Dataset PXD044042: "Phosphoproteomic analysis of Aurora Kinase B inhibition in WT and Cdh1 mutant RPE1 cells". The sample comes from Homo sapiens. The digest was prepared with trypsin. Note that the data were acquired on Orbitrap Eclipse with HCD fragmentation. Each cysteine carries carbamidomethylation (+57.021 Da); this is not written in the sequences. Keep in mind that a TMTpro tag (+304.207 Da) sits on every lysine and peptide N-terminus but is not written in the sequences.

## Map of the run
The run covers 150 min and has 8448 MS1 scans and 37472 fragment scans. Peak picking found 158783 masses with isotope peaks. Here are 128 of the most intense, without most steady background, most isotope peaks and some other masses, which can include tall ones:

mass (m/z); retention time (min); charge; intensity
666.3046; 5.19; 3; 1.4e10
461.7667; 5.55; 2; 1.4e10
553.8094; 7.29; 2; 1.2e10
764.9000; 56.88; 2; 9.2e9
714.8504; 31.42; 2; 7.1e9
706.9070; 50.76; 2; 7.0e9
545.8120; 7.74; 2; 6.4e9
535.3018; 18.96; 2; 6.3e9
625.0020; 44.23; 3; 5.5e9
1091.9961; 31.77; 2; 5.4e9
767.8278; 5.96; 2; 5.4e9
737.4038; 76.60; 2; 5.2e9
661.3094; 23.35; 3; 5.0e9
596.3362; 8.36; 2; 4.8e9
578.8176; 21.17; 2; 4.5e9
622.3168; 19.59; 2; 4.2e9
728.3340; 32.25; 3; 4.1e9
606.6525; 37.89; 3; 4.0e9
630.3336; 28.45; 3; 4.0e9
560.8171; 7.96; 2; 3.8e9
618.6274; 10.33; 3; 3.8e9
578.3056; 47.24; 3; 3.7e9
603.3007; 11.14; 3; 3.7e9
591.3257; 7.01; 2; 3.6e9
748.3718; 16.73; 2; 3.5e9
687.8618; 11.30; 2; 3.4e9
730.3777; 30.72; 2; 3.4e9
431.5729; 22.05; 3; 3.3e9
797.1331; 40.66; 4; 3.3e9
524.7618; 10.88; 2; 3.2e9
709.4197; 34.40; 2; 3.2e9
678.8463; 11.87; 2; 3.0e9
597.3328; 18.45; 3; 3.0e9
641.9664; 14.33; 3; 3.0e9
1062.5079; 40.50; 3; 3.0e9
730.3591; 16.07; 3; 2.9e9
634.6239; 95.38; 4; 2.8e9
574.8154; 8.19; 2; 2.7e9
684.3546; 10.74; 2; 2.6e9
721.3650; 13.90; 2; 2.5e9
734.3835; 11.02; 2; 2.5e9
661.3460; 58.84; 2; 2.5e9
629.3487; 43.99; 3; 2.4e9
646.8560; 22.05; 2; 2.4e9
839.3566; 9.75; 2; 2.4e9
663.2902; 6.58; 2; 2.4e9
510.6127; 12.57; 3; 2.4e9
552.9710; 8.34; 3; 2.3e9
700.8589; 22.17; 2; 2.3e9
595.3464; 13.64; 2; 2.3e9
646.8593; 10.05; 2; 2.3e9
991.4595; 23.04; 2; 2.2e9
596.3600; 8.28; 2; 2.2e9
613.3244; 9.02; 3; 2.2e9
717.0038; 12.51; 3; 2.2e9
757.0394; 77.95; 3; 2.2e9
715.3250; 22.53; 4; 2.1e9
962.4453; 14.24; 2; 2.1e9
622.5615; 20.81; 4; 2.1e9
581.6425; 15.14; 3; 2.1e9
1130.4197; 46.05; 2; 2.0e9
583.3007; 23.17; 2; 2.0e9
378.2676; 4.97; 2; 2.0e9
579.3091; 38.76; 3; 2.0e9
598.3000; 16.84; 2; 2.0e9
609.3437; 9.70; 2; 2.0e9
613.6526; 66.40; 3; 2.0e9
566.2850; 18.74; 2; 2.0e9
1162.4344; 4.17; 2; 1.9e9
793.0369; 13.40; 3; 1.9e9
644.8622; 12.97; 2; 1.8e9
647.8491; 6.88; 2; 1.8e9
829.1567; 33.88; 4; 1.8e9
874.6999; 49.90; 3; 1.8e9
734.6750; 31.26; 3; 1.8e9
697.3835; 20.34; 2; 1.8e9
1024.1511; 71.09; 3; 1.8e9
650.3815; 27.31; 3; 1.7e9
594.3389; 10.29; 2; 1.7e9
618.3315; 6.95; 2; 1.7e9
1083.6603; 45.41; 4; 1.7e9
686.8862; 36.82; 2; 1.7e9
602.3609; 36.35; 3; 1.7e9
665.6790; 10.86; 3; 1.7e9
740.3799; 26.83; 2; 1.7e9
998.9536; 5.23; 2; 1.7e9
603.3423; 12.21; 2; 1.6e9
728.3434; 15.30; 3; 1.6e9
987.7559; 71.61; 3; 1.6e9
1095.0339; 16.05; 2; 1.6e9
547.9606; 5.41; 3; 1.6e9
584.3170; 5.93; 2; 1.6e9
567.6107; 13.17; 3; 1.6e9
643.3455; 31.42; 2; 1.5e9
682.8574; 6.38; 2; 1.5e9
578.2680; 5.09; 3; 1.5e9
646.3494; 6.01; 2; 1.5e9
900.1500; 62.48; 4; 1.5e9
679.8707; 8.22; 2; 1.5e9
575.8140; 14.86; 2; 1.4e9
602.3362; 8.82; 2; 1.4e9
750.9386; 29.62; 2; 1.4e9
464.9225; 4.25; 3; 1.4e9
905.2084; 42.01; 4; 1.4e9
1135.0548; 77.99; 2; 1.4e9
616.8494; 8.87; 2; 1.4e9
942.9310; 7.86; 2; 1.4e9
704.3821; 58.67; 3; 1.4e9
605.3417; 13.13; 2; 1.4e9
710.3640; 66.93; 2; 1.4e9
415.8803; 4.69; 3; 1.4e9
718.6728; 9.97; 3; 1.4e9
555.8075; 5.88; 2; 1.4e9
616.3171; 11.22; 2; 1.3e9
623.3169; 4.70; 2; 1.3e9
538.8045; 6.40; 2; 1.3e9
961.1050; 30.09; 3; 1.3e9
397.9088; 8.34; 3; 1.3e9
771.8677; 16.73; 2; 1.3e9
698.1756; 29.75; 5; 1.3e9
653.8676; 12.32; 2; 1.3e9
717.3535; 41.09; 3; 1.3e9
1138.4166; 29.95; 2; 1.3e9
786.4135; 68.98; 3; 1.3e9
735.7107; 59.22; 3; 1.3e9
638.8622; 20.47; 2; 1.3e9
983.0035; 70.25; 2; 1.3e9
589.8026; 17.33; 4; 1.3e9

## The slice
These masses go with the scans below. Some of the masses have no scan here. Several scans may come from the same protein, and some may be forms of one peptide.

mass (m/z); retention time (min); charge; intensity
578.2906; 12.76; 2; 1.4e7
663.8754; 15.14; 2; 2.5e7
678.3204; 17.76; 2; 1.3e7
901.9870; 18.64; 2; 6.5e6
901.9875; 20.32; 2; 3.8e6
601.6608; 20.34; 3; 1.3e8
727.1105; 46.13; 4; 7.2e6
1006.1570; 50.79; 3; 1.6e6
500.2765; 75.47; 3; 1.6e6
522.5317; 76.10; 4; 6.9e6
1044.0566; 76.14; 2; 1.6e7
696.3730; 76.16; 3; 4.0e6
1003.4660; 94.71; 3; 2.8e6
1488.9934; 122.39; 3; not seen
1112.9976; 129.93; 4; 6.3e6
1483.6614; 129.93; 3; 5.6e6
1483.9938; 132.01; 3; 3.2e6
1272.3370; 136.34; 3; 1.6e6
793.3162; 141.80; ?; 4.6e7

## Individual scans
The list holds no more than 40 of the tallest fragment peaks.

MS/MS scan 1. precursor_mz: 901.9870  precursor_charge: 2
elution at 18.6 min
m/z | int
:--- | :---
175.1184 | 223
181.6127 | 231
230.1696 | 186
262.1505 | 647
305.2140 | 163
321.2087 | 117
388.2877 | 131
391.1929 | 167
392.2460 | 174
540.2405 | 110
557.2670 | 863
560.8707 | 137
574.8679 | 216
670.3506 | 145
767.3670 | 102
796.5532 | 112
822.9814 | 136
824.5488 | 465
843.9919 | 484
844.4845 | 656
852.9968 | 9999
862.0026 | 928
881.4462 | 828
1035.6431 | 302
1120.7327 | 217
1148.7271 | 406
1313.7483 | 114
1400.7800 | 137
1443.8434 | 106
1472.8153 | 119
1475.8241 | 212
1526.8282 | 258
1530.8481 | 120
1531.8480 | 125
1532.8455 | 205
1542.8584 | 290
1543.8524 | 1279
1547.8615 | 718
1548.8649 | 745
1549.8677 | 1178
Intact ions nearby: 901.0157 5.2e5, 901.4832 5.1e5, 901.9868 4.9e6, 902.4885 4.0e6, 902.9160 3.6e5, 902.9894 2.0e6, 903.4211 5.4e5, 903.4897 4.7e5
Identified fragments: 175.12 is y(1) +R; 262.15 is y(2) +S; 391.19 is y(3) +E; 392.25 is b(1) +S; 824.55 is b(2) +K; 1035.64 is b(4) +PN; 1148.73 is b(5) +L; 574.87 is b(5) 2+; 557.27 is y(5)-H3PO4; 670.35 is y(6)-H3PO4; 881.45 is y(8)-H3PO4; 1313.75 is y(9)-H3PO4; 1443.84 is b(8)-H3PO4; 796.55 is a(2); 1120.73 is a(5); 853.00 is prec-H3PO4 2+; 305.21 is intact tag
Peptide call: SKPNLPS(ph)ESR - 0.99
Source protein: Serine/arginine-rich splicing factor 4 (SRSF4, Q08170)

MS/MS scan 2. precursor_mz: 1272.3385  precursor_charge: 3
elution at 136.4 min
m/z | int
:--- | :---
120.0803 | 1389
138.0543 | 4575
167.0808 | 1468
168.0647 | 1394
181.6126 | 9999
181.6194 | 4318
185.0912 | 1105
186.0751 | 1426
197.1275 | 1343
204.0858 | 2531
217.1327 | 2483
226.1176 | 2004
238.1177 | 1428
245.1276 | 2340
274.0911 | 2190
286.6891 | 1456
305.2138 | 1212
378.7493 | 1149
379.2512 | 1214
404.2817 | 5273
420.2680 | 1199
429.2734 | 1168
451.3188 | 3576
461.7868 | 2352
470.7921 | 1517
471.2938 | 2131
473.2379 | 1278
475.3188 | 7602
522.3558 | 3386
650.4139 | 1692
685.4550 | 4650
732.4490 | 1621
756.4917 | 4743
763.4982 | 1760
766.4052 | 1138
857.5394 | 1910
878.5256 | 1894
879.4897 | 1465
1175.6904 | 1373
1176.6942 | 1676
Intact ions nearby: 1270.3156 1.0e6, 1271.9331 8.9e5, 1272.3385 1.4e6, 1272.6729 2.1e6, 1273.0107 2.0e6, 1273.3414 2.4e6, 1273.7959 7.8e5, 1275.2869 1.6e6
Identified fragments: 451.32 is y(1) +K; 522.36 is y(2) +A; 650.41 is y(3) +Q; 763.50 is y(4) +L; 878.53 is y(5) +D; 1175.69 is y(8) +PSI; 404.28 is b(1) +V; 475.32 is b(2) +A; 685.46 is b(4) +PL; 756.49 is b(5) +A; 857.54 is b(6) +T; 471.29 is int(IPFI); 473.24 is int(PFID); 120.08 is F immonium; 305.21 is intact tag; 1176.69 is y(8) isotope
Peptide call: VAPLATTEDSLASIPFIDEPTS(ph)PSIDLQAK - 0.45; else VAPLATT(ph)EDSLASIPFIDEPTSPSIDLQAK - 0.20; else VAPLATTEDS(ph)LASIPFIDEPTSPSIDLQAK - 0.15; else VAPLATTEDSLAS(ph)IPFIDEPTSPSIDLQAK - 0.05
Source protein: Rho GTPase-activating protein 23 (ARHGAP23, Q9P227)

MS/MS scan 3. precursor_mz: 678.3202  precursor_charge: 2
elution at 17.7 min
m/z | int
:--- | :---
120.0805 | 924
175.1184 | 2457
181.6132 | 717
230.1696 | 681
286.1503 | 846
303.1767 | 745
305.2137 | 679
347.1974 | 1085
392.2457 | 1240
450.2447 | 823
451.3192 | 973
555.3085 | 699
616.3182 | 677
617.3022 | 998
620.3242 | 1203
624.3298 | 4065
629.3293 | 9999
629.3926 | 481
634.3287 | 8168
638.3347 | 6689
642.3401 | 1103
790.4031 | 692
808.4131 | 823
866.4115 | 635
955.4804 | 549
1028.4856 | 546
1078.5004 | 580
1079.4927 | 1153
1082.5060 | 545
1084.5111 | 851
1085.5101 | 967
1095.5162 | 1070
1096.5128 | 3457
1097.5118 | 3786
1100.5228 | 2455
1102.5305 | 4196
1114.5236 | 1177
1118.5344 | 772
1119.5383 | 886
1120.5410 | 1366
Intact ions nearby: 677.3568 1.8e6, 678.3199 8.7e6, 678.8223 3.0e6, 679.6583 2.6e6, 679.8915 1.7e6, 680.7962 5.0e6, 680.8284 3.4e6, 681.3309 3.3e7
Identified fragments: 175.12 is y(1) +R; 303.18 is y(2) +Q; 450.24 is y(3) +F; 634.33 is y(5) +PS; 392.25 is b(1) +S; 555.31 is b(2) +Y; 286.15 is y(2)-NH3; 616.32 is y(5)-H2O; 617.30 is y(5)-NH3; 866.41 is y(7)-H3PO4; 624.33 is b(3)-H3PO4; 808.41 is b(5)-H3PO4; 955.48 is b(6)-H3PO4; 629.33 is prec-H3PO4 2+; 120.08 is F immonium; 305.21 is intact tag
Peptide call: SYS(ph)PSFQR - 0.98
Source protein: Rho GTPase-activating protein 23 (ARHGAP23, Q9P227)

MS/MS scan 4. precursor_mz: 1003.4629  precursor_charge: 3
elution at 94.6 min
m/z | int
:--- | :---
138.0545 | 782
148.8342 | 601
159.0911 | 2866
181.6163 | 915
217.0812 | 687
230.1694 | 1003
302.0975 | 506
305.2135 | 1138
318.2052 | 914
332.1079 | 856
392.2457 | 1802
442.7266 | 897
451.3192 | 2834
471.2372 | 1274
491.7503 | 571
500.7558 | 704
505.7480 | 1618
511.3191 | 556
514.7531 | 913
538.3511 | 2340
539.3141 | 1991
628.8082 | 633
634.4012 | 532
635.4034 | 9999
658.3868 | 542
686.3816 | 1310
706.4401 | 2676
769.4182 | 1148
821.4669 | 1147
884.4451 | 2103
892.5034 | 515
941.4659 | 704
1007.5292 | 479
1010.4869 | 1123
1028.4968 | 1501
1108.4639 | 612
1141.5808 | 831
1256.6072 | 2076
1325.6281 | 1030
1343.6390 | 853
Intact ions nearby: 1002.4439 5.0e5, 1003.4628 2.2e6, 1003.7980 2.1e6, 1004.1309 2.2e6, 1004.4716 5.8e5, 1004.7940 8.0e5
Identified fragments: 451.32 is y(1) +K; 538.35 is y(2) +S; 635.40 is y(3) +P; 318.21 is y(3) 2+; 706.44 is y(4) +A; 821.47 is y(5) +D; 892.50 is y(6) +A; 1007.53 is y(7) +D; 392.25 is b(1) +S; 539.31 is b(2) +F; 686.38 is b(3) +F; 769.42 is b(4)-H3PO4; 884.45 is b(5)-H3PO4; 941.47 is b(6)-H3PO4; 1028.50 is b(7)-H3PO4; 1108.46 is b(7)-H2O; 1141.58 is b(8)-H3PO4; 1256.61 is b(9)-H3PO4; 1343.64 is b(10)-H3PO4; 511.32 is a(2); 658.39 is a(3); 217.08 is int(SE); 302.10 is int(DAD); 332.11 is int(SED); 159.09 is W immonium; 305.21 is intact tag
Peptide call: SFFT(ph)DGSLDSWGTSEDADAPSK - 0.99
Source protein: Rho GTPase-activating protein 23 (ARHGAP23, Q9P227)

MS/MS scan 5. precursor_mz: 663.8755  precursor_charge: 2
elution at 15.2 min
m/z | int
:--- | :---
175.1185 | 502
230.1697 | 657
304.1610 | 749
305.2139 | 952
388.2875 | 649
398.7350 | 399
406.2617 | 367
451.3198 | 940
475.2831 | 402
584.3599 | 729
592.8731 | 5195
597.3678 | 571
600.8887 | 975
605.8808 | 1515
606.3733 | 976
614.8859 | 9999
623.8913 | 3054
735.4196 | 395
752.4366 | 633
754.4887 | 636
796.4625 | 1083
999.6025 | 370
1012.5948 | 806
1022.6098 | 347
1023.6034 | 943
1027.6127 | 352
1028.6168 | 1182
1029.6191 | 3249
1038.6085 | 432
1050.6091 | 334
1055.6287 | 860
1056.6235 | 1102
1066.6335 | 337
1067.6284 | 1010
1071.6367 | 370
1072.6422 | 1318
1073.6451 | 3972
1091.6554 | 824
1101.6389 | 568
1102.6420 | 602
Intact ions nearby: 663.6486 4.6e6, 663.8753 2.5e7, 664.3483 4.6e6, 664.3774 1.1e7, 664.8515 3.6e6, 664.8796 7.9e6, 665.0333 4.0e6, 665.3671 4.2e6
Identified fragments: 175.12 is y(1) +R; 304.16 is y(2) +E; 796.46 is b(4); 1023.60 is b(6) +AR; 305.21 is intact tag
Peptide call: LSYQARER - 0.45
Source protein: Serine/arginine-rich splicing factor 4 (SRSF4, Q08170), if the peptide is right

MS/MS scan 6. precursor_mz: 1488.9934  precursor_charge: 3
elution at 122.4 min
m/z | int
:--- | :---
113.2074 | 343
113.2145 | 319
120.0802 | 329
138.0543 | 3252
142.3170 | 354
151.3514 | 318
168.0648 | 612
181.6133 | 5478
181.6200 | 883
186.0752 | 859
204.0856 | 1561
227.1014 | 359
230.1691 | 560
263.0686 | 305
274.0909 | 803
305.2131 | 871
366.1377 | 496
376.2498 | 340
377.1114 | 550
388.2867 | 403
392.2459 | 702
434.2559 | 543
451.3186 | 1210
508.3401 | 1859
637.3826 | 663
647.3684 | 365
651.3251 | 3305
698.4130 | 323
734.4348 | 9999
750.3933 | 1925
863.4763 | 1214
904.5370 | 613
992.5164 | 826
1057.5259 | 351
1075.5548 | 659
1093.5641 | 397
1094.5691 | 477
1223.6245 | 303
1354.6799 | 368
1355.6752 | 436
Identified fragments: 451.32 is y(1) +K; 508.34 is y(2) +G; 637.38 is y(3) +E; 734.43 is y(4) +P; 904.54 is y(6) +GI; 392.25 is b(1) +S; 651.33 is b(4) +SGD; 750.39 is b(5) +V; 863.48 is b(6) +L; 992.52 is b(7) +E; 1093.56 is b(8) +T; 1354.68 is b(10) +FN; 1075.55 is b(8)-H2O; 227.10 is int(PE); 263.07 is int(DM(ox)); 377.11 is int(NDM(ox)); 120.08 is F immonium; 305.21 is intact tag; 1094.57 is b(8) isotope; 1355.68 is b(10) isotope
Peptide call: SSGDVLETFNFLENADDS(ph)DEDEENDM(ox)IEGIPEGK - 0.90
Source protein: Striatin-3 (STRN3, Q13033)

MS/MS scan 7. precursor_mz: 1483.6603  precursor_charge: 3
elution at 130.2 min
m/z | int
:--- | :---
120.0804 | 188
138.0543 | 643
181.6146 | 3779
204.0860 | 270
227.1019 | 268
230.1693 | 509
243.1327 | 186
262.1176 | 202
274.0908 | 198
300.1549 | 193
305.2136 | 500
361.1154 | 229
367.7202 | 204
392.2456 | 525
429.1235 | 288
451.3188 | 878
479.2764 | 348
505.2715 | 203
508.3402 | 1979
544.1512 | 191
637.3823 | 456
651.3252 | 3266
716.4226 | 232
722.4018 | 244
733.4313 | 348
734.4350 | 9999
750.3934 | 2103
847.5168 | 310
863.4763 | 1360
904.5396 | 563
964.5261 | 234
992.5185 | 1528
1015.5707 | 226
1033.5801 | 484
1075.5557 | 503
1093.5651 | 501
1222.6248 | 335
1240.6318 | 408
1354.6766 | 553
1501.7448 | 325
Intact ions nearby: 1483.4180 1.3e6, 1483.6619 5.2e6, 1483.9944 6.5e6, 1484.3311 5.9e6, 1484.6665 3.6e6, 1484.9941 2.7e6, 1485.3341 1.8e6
Compared with scan 6, this peptide measures about 16.00 Da lighter. Shared peaks include scan 6's b(7), b(8), b(10), y(1), y(2), y(3), y(4) and y(6).
Identified fragments: 451.32 is y(1) +K; 508.34 is y(2) +G; 637.38 is y(3) +E; 734.44 is y(4) +P; 367.72 is y(4) 2+; 847.52 is y(5) +I; 904.54 is y(6) +G; 1033.58 is y(7) +E; 392.25 is b(1) +S; 479.28 is b(2) +S; 651.33 is b(4) +GD; 750.39 is b(5) +V; 863.48 is b(6) +L; 992.52 is b(7) +E; 1093.57 is b(8) +T; 1240.63 is b(9) +F; 1354.68 is b(10) +N; 1501.74 is b(11) +F; 716.42 is y(4)-H2O; 1015.57 is y(7)-H2O; 1075.56 is b(8)-H2O; 1222.62 is b(9)-H2O; 722.40 is a(5); 964.53 is a(7); 227.10 is int(PE); 243.13 is int(LE); 262.12 is int(FN); 300.15 is int(IEG); 361.12 is int(NDM); 120.08 is F immonium; 305.21 is intact tag
Peptide call: SSGDVLETFNFLENADDS(ph)DEDEENDMIEGIPEGK - 0.99
Source protein: Striatin-3 (STRN3, Q13033)

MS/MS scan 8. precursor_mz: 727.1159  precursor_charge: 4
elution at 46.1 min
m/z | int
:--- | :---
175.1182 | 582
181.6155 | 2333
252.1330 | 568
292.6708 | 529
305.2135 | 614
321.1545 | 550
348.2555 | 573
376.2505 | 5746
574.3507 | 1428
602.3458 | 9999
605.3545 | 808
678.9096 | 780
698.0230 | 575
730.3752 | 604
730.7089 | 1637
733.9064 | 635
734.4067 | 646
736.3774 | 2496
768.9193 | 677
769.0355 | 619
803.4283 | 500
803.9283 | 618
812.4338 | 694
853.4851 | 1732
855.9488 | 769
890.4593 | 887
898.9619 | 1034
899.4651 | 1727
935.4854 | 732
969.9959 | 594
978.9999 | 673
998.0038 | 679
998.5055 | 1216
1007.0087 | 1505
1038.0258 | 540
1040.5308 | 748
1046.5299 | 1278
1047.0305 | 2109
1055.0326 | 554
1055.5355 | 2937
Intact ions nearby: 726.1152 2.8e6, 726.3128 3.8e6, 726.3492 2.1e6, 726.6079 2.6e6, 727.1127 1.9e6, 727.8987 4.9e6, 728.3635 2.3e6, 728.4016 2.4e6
Identified fragments: 175.12 is y(1) +R; 605.35 is y(12) 2+; 733.91 is y(14) 2+ +QE; 376.25 is b(1) +A; 602.35 is b(3) +PE; 898.96 is y(18)-H3PO4 2+; 1055.03 is y(22)-H3PO4 2+; 348.26 is a(1); 574.35 is a(3); 252.13 is int(PPG); 305.21 is intact tag; 734.41 is y(14) 2+ isotope; 899.47 is y(18)-H3PO4 2+ isotope
Peptide call: APEPPGSASSSS(ph)QESLRPPAAALASR - 0.25; else APEPPGSASS(ph)SSQESLRPPAAALASR - 0.20; else APEPPGSAS(ph)SSSQESLRPPAAALASR - 0.20; else APEPPGSASSS(ph)SQESLRPPAAALASR - 0.15
Source protein: Rho GTPase-activating protein 23 (ARHGAP23, Q9P227), if the peptide is right

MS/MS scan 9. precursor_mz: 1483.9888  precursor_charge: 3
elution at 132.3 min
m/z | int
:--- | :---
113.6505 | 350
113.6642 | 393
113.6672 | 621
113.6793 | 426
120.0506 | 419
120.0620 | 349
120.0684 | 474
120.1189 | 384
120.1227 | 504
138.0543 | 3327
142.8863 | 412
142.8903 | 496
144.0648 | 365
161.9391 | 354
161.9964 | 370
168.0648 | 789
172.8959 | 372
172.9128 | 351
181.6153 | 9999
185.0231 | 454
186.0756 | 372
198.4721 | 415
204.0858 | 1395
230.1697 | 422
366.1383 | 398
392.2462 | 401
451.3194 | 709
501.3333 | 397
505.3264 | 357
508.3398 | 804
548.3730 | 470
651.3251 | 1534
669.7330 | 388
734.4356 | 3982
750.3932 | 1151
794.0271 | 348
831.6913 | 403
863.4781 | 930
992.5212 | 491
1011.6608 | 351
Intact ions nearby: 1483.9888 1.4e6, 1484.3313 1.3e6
Identified fragments: 451.32 is y(1) +K; 508.34 is y(2) +G; 734.44 is y(4) +PE; 392.25 is b(1) +S; 651.33 is b(4) +SGD; 750.39 is b(5) +V; 863.48 is b(6) +L; 992.52 is b(7) +E
Peptide call: SSGDVLET(ph)FNFLENADDSDEDEEN(deam)DMIEGIPEGK - 0.20; else SSGDVLET(ph)FNFLEN(deam)ADDSDEDEENDMIEGIPEGK - 0.20; else SSGDVLET(ph)FN(deam)FLENADDSDEDEENDMIEGIPEGK - 0.15
Source protein: Striatin-3 (STRN3, Q13033), if the peptide is right

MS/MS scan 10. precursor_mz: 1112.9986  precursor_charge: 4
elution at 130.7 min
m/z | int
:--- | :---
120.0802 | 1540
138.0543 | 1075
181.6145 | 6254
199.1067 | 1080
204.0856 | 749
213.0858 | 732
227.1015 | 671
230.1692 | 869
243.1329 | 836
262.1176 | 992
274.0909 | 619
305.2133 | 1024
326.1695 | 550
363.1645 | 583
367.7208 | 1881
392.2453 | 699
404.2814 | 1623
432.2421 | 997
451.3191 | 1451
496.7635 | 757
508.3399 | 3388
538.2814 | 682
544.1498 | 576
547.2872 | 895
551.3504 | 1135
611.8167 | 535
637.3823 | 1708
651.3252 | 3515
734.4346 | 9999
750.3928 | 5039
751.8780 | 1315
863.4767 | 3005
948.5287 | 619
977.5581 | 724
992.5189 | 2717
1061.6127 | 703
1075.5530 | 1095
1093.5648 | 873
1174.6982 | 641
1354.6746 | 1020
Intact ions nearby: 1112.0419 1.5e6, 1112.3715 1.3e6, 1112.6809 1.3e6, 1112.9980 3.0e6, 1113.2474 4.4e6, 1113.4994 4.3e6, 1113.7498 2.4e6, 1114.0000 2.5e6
The same neutral mass as scan 7, in a different charge state. Recurring here: that scan's b(7), b(8), b(10), y(1), y(2), y(3), y(4) and y(4) 2+.
Identified fragments: 451.32 is y(1) +K; 508.34 is y(2) +G; 637.38 is y(3) +E; 734.43 is y(4) +P; 367.72 is y(4) 2+; 392.25 is b(1) +S; 651.33 is b(4) +SGD; 750.39 is b(5) +V; 863.48 is b(6) +L; 992.52 is b(7) +E; 1093.56 is b(8) +T; 1354.67 is b(10) +FN; 1075.55 is b(8)-H2O; 199.11 is int(PE-CO); 227.10 is int(PE); 243.13 is int(LE); 262.12 is int(FN); 363.16 is int(TFN); 120.08 is F immonium; 305.21 is intact tag
Peptide call: SSGDVLETFNFLENADDS(ph)DEDEENDMIEGIPEGK - 0.90
Source protein: Striatin-3 (STRN3, Q13033)

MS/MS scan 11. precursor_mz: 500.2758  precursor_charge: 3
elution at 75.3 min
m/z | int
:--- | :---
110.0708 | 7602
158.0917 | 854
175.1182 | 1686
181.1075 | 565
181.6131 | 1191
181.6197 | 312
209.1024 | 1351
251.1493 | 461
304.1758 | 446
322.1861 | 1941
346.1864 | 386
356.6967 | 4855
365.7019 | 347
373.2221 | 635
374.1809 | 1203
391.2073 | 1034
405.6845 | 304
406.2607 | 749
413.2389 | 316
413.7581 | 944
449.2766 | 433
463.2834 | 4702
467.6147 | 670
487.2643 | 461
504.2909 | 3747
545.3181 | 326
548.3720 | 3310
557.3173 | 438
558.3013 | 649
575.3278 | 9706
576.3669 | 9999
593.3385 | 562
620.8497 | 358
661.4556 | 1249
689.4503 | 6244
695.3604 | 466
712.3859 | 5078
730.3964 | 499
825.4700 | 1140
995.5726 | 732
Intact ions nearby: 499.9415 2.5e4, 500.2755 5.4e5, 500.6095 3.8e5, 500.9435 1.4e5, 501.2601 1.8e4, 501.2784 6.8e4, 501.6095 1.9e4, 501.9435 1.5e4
Identified fragments: 175.12 is y(1) +R; 322.19 is y(2) +F; 405.68 is y(6) 2+; 406.26 is b(1) +T; 463.28 is b(2) +G; 576.37 is b(3) +L; 689.45 is b(4) +L; 413.76 is b(5) 2+ +H; 449.28 is b(6) 2+ +A; 158.09 is y(1)-NH3; 304.18 is y(2)-H2O; 391.21 is y(3)-H3PO4; 504.29 is y(4)-H3PO4; 575.33 is y(5)-H3PO4; 712.39 is y(6)-H3PO4; 356.70 is y(6)-H3PO4 2+; 825.47 is y(7)-H3PO4; 413.24 is y(7)-H3PO4 2+; 995.57 is y(9)-H3PO4; 548.37 is a(3); 661.46 is a(4); 467.61 is prec-H3PO4 3+; 181.11 is int(HA-CO); 209.10 is int(HA); 251.15 is int(LH); 110.07 is H immonium
Peptide call: TGLLHALS(ph)FR - 0.99
Source protein: Rho GTPase-activating protein 23 (ARHGAP23, Q9P227)

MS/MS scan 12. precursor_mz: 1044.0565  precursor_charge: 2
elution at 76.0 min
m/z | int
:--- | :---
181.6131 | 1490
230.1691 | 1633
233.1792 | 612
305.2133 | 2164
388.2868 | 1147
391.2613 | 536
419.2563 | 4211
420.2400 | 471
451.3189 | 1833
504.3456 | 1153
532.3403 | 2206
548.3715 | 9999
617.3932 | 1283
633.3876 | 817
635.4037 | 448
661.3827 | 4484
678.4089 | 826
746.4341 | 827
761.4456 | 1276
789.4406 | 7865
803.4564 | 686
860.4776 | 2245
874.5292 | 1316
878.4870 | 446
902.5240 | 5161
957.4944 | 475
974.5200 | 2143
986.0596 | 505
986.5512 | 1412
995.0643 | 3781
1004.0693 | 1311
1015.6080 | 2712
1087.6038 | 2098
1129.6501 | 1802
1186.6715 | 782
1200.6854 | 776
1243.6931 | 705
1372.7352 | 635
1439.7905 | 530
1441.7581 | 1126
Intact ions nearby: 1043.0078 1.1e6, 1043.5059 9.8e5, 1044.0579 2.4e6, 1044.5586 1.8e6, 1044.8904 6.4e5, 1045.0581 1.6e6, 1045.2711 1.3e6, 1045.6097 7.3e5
Identified fragments: 451.32 is y(1) +K; 548.37 is y(2) +P; 419.26 is b(1) +N; 532.34 is b(2) +L; 661.38 is b(3) +E; 789.44 is b(4) +Q; 902.52 is b(5) +I; 1015.61 is b(6) +L; 1129.65 is b(7) +N; 1186.67 is b(8) +G; 1243.69 is b(9) +G; 1372.74 is b(10) +E; 617.39 is y(3)-H3PO4; 746.43 is y(4)-H3PO4; 803.46 is y(5)-H3PO4; 860.48 is y(6)-H3PO4; 974.52 is y(7)-H3PO4; 1087.60 is y(8)-H3PO4; 1200.69 is y(9)-H3PO4; 1441.76 is b(11)-H3PO4; 391.26 is a(1); 504.35 is a(2); 633.39 is a(3); 761.45 is a(4); 874.53 is a(5); 995.06 is prec-H3PO4 2+; 305.21 is intact tag
Peptide call: NLEQILNGGES(ph)PK - 0.99
Source protein: Striatin-3 (STRN3, Q13033)

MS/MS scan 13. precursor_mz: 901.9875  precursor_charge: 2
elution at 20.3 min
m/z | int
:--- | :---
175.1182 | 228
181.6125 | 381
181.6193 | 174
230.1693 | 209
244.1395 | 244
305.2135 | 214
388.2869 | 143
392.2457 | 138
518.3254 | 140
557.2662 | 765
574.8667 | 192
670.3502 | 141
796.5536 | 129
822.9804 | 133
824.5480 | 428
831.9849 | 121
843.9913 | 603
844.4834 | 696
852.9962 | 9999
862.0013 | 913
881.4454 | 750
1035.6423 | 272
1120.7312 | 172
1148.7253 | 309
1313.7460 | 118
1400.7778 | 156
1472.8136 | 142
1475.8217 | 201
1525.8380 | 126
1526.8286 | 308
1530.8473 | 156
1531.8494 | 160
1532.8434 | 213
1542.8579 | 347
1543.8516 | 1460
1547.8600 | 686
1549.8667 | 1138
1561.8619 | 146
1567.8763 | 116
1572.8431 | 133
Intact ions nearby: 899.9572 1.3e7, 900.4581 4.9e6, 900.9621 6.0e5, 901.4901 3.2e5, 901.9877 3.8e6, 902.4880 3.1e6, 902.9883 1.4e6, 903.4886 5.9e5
The same precursor as scan 1, but 2 min later. A modification may sit on another residue here, which would move the fragments between the two sites. Recurring here: that scan's b(1), b(2), b(4), b(5), b(5) 2+ and y(1).
Identified fragments: 175.12 is y(1) +R; 392.25 is b(1) +S; 824.55 is b(2) +K; 1035.64 is b(4) +PN; 1148.73 is b(5) +L; 574.87 is b(5) 2+; 244.14 is y(2)-H3PO4; 557.27 is y(5)-H3PO4; 670.35 is y(6)-H3PO4; 881.45 is y(8)-H3PO4; 1313.75 is y(9)-H3PO4; 796.55 is a(2); 1120.73 is a(5); 853.00 is prec-H3PO4 2+; 305.21 is intact tag
Peptide call: SKPNLPSES(ph)R - 0.85; else SKPNLPS(ph)ESR - 0.15
Source protein: Serine/arginine-rich splicing factor 4 (SRSF4, Q08170)

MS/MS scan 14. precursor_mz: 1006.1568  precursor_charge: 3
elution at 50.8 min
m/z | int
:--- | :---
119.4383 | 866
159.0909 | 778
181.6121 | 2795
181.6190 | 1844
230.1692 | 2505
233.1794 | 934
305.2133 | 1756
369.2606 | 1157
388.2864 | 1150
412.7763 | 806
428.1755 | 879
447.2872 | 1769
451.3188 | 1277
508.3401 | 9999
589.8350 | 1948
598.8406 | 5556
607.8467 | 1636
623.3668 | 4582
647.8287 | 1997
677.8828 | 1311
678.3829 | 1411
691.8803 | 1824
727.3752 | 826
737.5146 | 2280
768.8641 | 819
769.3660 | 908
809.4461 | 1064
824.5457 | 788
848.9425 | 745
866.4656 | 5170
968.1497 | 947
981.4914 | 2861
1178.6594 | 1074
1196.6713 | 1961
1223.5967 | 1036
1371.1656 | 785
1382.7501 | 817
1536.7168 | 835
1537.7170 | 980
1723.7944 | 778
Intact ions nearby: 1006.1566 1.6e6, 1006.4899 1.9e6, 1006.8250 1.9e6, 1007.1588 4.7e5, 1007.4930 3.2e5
Identified fragments: 451.32 is y(1) +K; 508.34 is y(2) +G; 623.37 is y(3) +D; 809.45 is y(4) +W; 866.47 is y(5) +G; 981.49 is y(6) +D; 1223.60 is y(8) +NQ; 1536.72 is y(11) +PTD; 768.86 is y(11) 2+; 737.51 is b(1) +K; 369.26 is b(1) 2+; 824.55 is b(2) +S; 412.78 is b(2) 2+; 647.83 is b(6) 2+; 447.29 is b(3)-H3PO4 2+; 1196.67 is b(6)-H3PO4; 598.84 is b(6)-H3PO4 2+; 1382.75 is b(7)-H3PO4; 691.88 is b(7)-H3PO4 2+; 428.18 is int(PTDN); 159.09 is W immonium; 305.21 is intact tag; 769.37 is y(11) 2+ isotope; 1537.72 is y(11) isotope
Peptide call: KSS(ph)TSDWPTDNQDGWDGK - 0.90
Source protein: Histone acetyltransferase KAT6A (KAT6A, Q92794)

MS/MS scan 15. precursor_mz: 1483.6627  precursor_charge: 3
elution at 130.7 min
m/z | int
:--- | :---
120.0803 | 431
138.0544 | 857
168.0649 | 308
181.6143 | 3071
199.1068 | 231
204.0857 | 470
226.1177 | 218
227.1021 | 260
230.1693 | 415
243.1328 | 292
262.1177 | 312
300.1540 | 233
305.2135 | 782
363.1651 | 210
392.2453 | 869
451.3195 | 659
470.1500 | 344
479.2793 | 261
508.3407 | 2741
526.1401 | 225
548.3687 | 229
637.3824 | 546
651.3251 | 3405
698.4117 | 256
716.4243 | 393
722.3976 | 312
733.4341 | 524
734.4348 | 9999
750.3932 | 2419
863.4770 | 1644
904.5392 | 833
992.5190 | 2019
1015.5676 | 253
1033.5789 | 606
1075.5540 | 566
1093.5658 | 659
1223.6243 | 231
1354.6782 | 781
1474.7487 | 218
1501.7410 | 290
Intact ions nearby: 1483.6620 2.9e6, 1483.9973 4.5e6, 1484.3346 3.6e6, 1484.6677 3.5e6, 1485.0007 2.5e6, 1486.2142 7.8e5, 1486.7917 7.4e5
The same neutral mass as scan 10, at another charge and at about the same time. Recurring here: scan 10's b(6), b(7), b(8), b(10), y(1), y(2), y(3) and y(4).
Identified fragments: 451.32 is y(1) +K; 508.34 is y(2) +G; 637.38 is y(3) +E; 734.43 is y(4) +P; 904.54 is y(6) +GI; 1033.58 is y(7) +E; 392.25 is b(1) +S; 479.28 is b(2) +S; 651.33 is b(4) +GD; 750.39 is b(5) +V; 863.48 is b(6) +L; 992.52 is b(7) +E; 1093.57 is b(8) +T; 1354.68 is b(10) +FN; 1501.74 is b(11) +F; 716.42 is y(4)-H2O; 1015.57 is y(7)-H2O; 1075.55 is b(8)-H2O; 722.40 is a(5); 199.11 is int(PE-CO); 227.10 is int(PE); 243.13 is int(LE); 262.12 is int(FN); 300.15 is int(IEG); 363.17 is int(TFN); 120.08 is F immonium; 305.21 is intact tag
Peptide call: SSGDVLETFNFLENADDS(ph)DEDEENDMIEGIPEGK - 0.90
Source protein: Striatin-3 (STRN3, Q13033)

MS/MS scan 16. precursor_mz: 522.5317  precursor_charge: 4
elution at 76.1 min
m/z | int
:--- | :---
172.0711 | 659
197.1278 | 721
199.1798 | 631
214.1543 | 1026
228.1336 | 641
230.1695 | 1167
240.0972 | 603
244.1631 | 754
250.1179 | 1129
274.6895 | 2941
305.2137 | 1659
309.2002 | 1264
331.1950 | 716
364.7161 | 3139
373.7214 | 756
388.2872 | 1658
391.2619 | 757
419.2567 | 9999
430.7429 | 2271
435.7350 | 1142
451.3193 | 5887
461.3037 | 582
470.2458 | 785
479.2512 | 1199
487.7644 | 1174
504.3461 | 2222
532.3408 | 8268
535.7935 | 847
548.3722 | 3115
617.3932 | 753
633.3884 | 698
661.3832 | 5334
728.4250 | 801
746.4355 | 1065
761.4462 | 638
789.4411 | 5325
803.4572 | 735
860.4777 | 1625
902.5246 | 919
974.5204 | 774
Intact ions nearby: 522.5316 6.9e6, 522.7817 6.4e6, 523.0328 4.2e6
Same neutral mass as scan 12, in a different charge state and at about the same time. The peaks in common include that scan's b(1), b(2), b(3), b(4), b(5), y(1) and y(2).
Identified fragments: 451.32 is y(1) +K; 548.37 is y(2) +P; 274.69 is y(2) 2+; 419.26 is b(1) +N; 532.34 is b(2) +L; 661.38 is b(3) +E; 789.44 is b(4) +Q; 902.52 is b(5) +I; 617.39 is y(3)-H3PO4; 309.20 is y(3)-H3PO4 2+; 746.44 is y(4)-H3PO4; 373.72 is y(4)-H3PO4 2+; 803.46 is y(5)-H3PO4; 860.48 is y(6)-H3PO4; 430.74 is y(6)-H3PO4 2+; 974.52 is y(7)-H3PO4; 487.76 is y(7)-H3PO4 2+; 391.26 is a(1); 504.35 is a(2); 633.39 is a(3); 761.45 is a(4); 172.07 is int(NG); 228.13 is int(LN); 305.21 is intact tag
Peptide call: NLEQILNGGES(ph)PK - 0.99
Source protein: Striatin-3 (STRN3, Q13033)

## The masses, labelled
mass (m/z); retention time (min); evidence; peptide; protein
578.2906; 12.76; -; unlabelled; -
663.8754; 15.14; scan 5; LSYQARER (only a guess); SRSF4, if the peptide is right
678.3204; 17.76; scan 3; SYS(ph)PSFQR; ARHGAP23
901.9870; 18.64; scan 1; SKPNLPS(ph)ESR; SRSF4
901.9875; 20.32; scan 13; SKPNLPSES(ph)R (site uncertain); SRSF4
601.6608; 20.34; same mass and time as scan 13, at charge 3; SKPNLPSES(ph)R (site uncertain); SRSF4
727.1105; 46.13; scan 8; APEPPGSASSSS(ph)QESLRPPAAALASR (only a guess); ARHGAP23, if the peptide is right
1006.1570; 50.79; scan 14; KSS(ph)TSDWPTDNQDGWDGK; KAT6A
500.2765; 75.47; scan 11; TGLLHALS(ph)FR; ARHGAP23
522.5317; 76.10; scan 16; NLEQILNGGES(ph)PK; STRN3
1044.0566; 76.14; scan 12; NLEQILNGGES(ph)PK; STRN3
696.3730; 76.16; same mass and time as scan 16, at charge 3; NLEQILNGGES(ph)PK; STRN3
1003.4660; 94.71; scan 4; SFFT(ph)DGSLDSWGTSEDADAPSK; ARHGAP23
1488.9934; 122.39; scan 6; SSGDVLETFNFLENADDS(ph)DEDEENDM(ox)IEGIPEGK; STRN3
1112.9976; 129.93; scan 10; SSGDVLETFNFLENADDS(ph)DEDEENDMIEGIPEGK; STRN3
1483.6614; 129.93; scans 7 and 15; SSGDVLETFNFLENADDS(ph)DEDEENDMIEGIPEGK; STRN3
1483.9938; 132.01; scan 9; SSGDVLET(ph)FNFLENADDSDEDEEN(deam)DMIEGIPEGK (only a guess); STRN3, if the peptide is right
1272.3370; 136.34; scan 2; VAPLATTEDSLASIPFIDEPTS(ph)PSIDLQAK (site uncertain); ARHGAP23
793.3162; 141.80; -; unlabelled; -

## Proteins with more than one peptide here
- Scans 2, 3, 4 and 11: 4 peptides of Rho GTPase-activating protein 23 (ARHGAP23, Q9P227). These scans cover residues 421-428, 430-439, 533-562 and 653-674 of its 1491 residues. Scan 8 may belong here too.
- Scans 6, 7, 10, 12, 15 and 16: 2 peptides of Striatin-3 (STRN3, Q13033). These scans cover residues 219-231 and 240-273 of its 797 residues. Scan 9 may belong here too.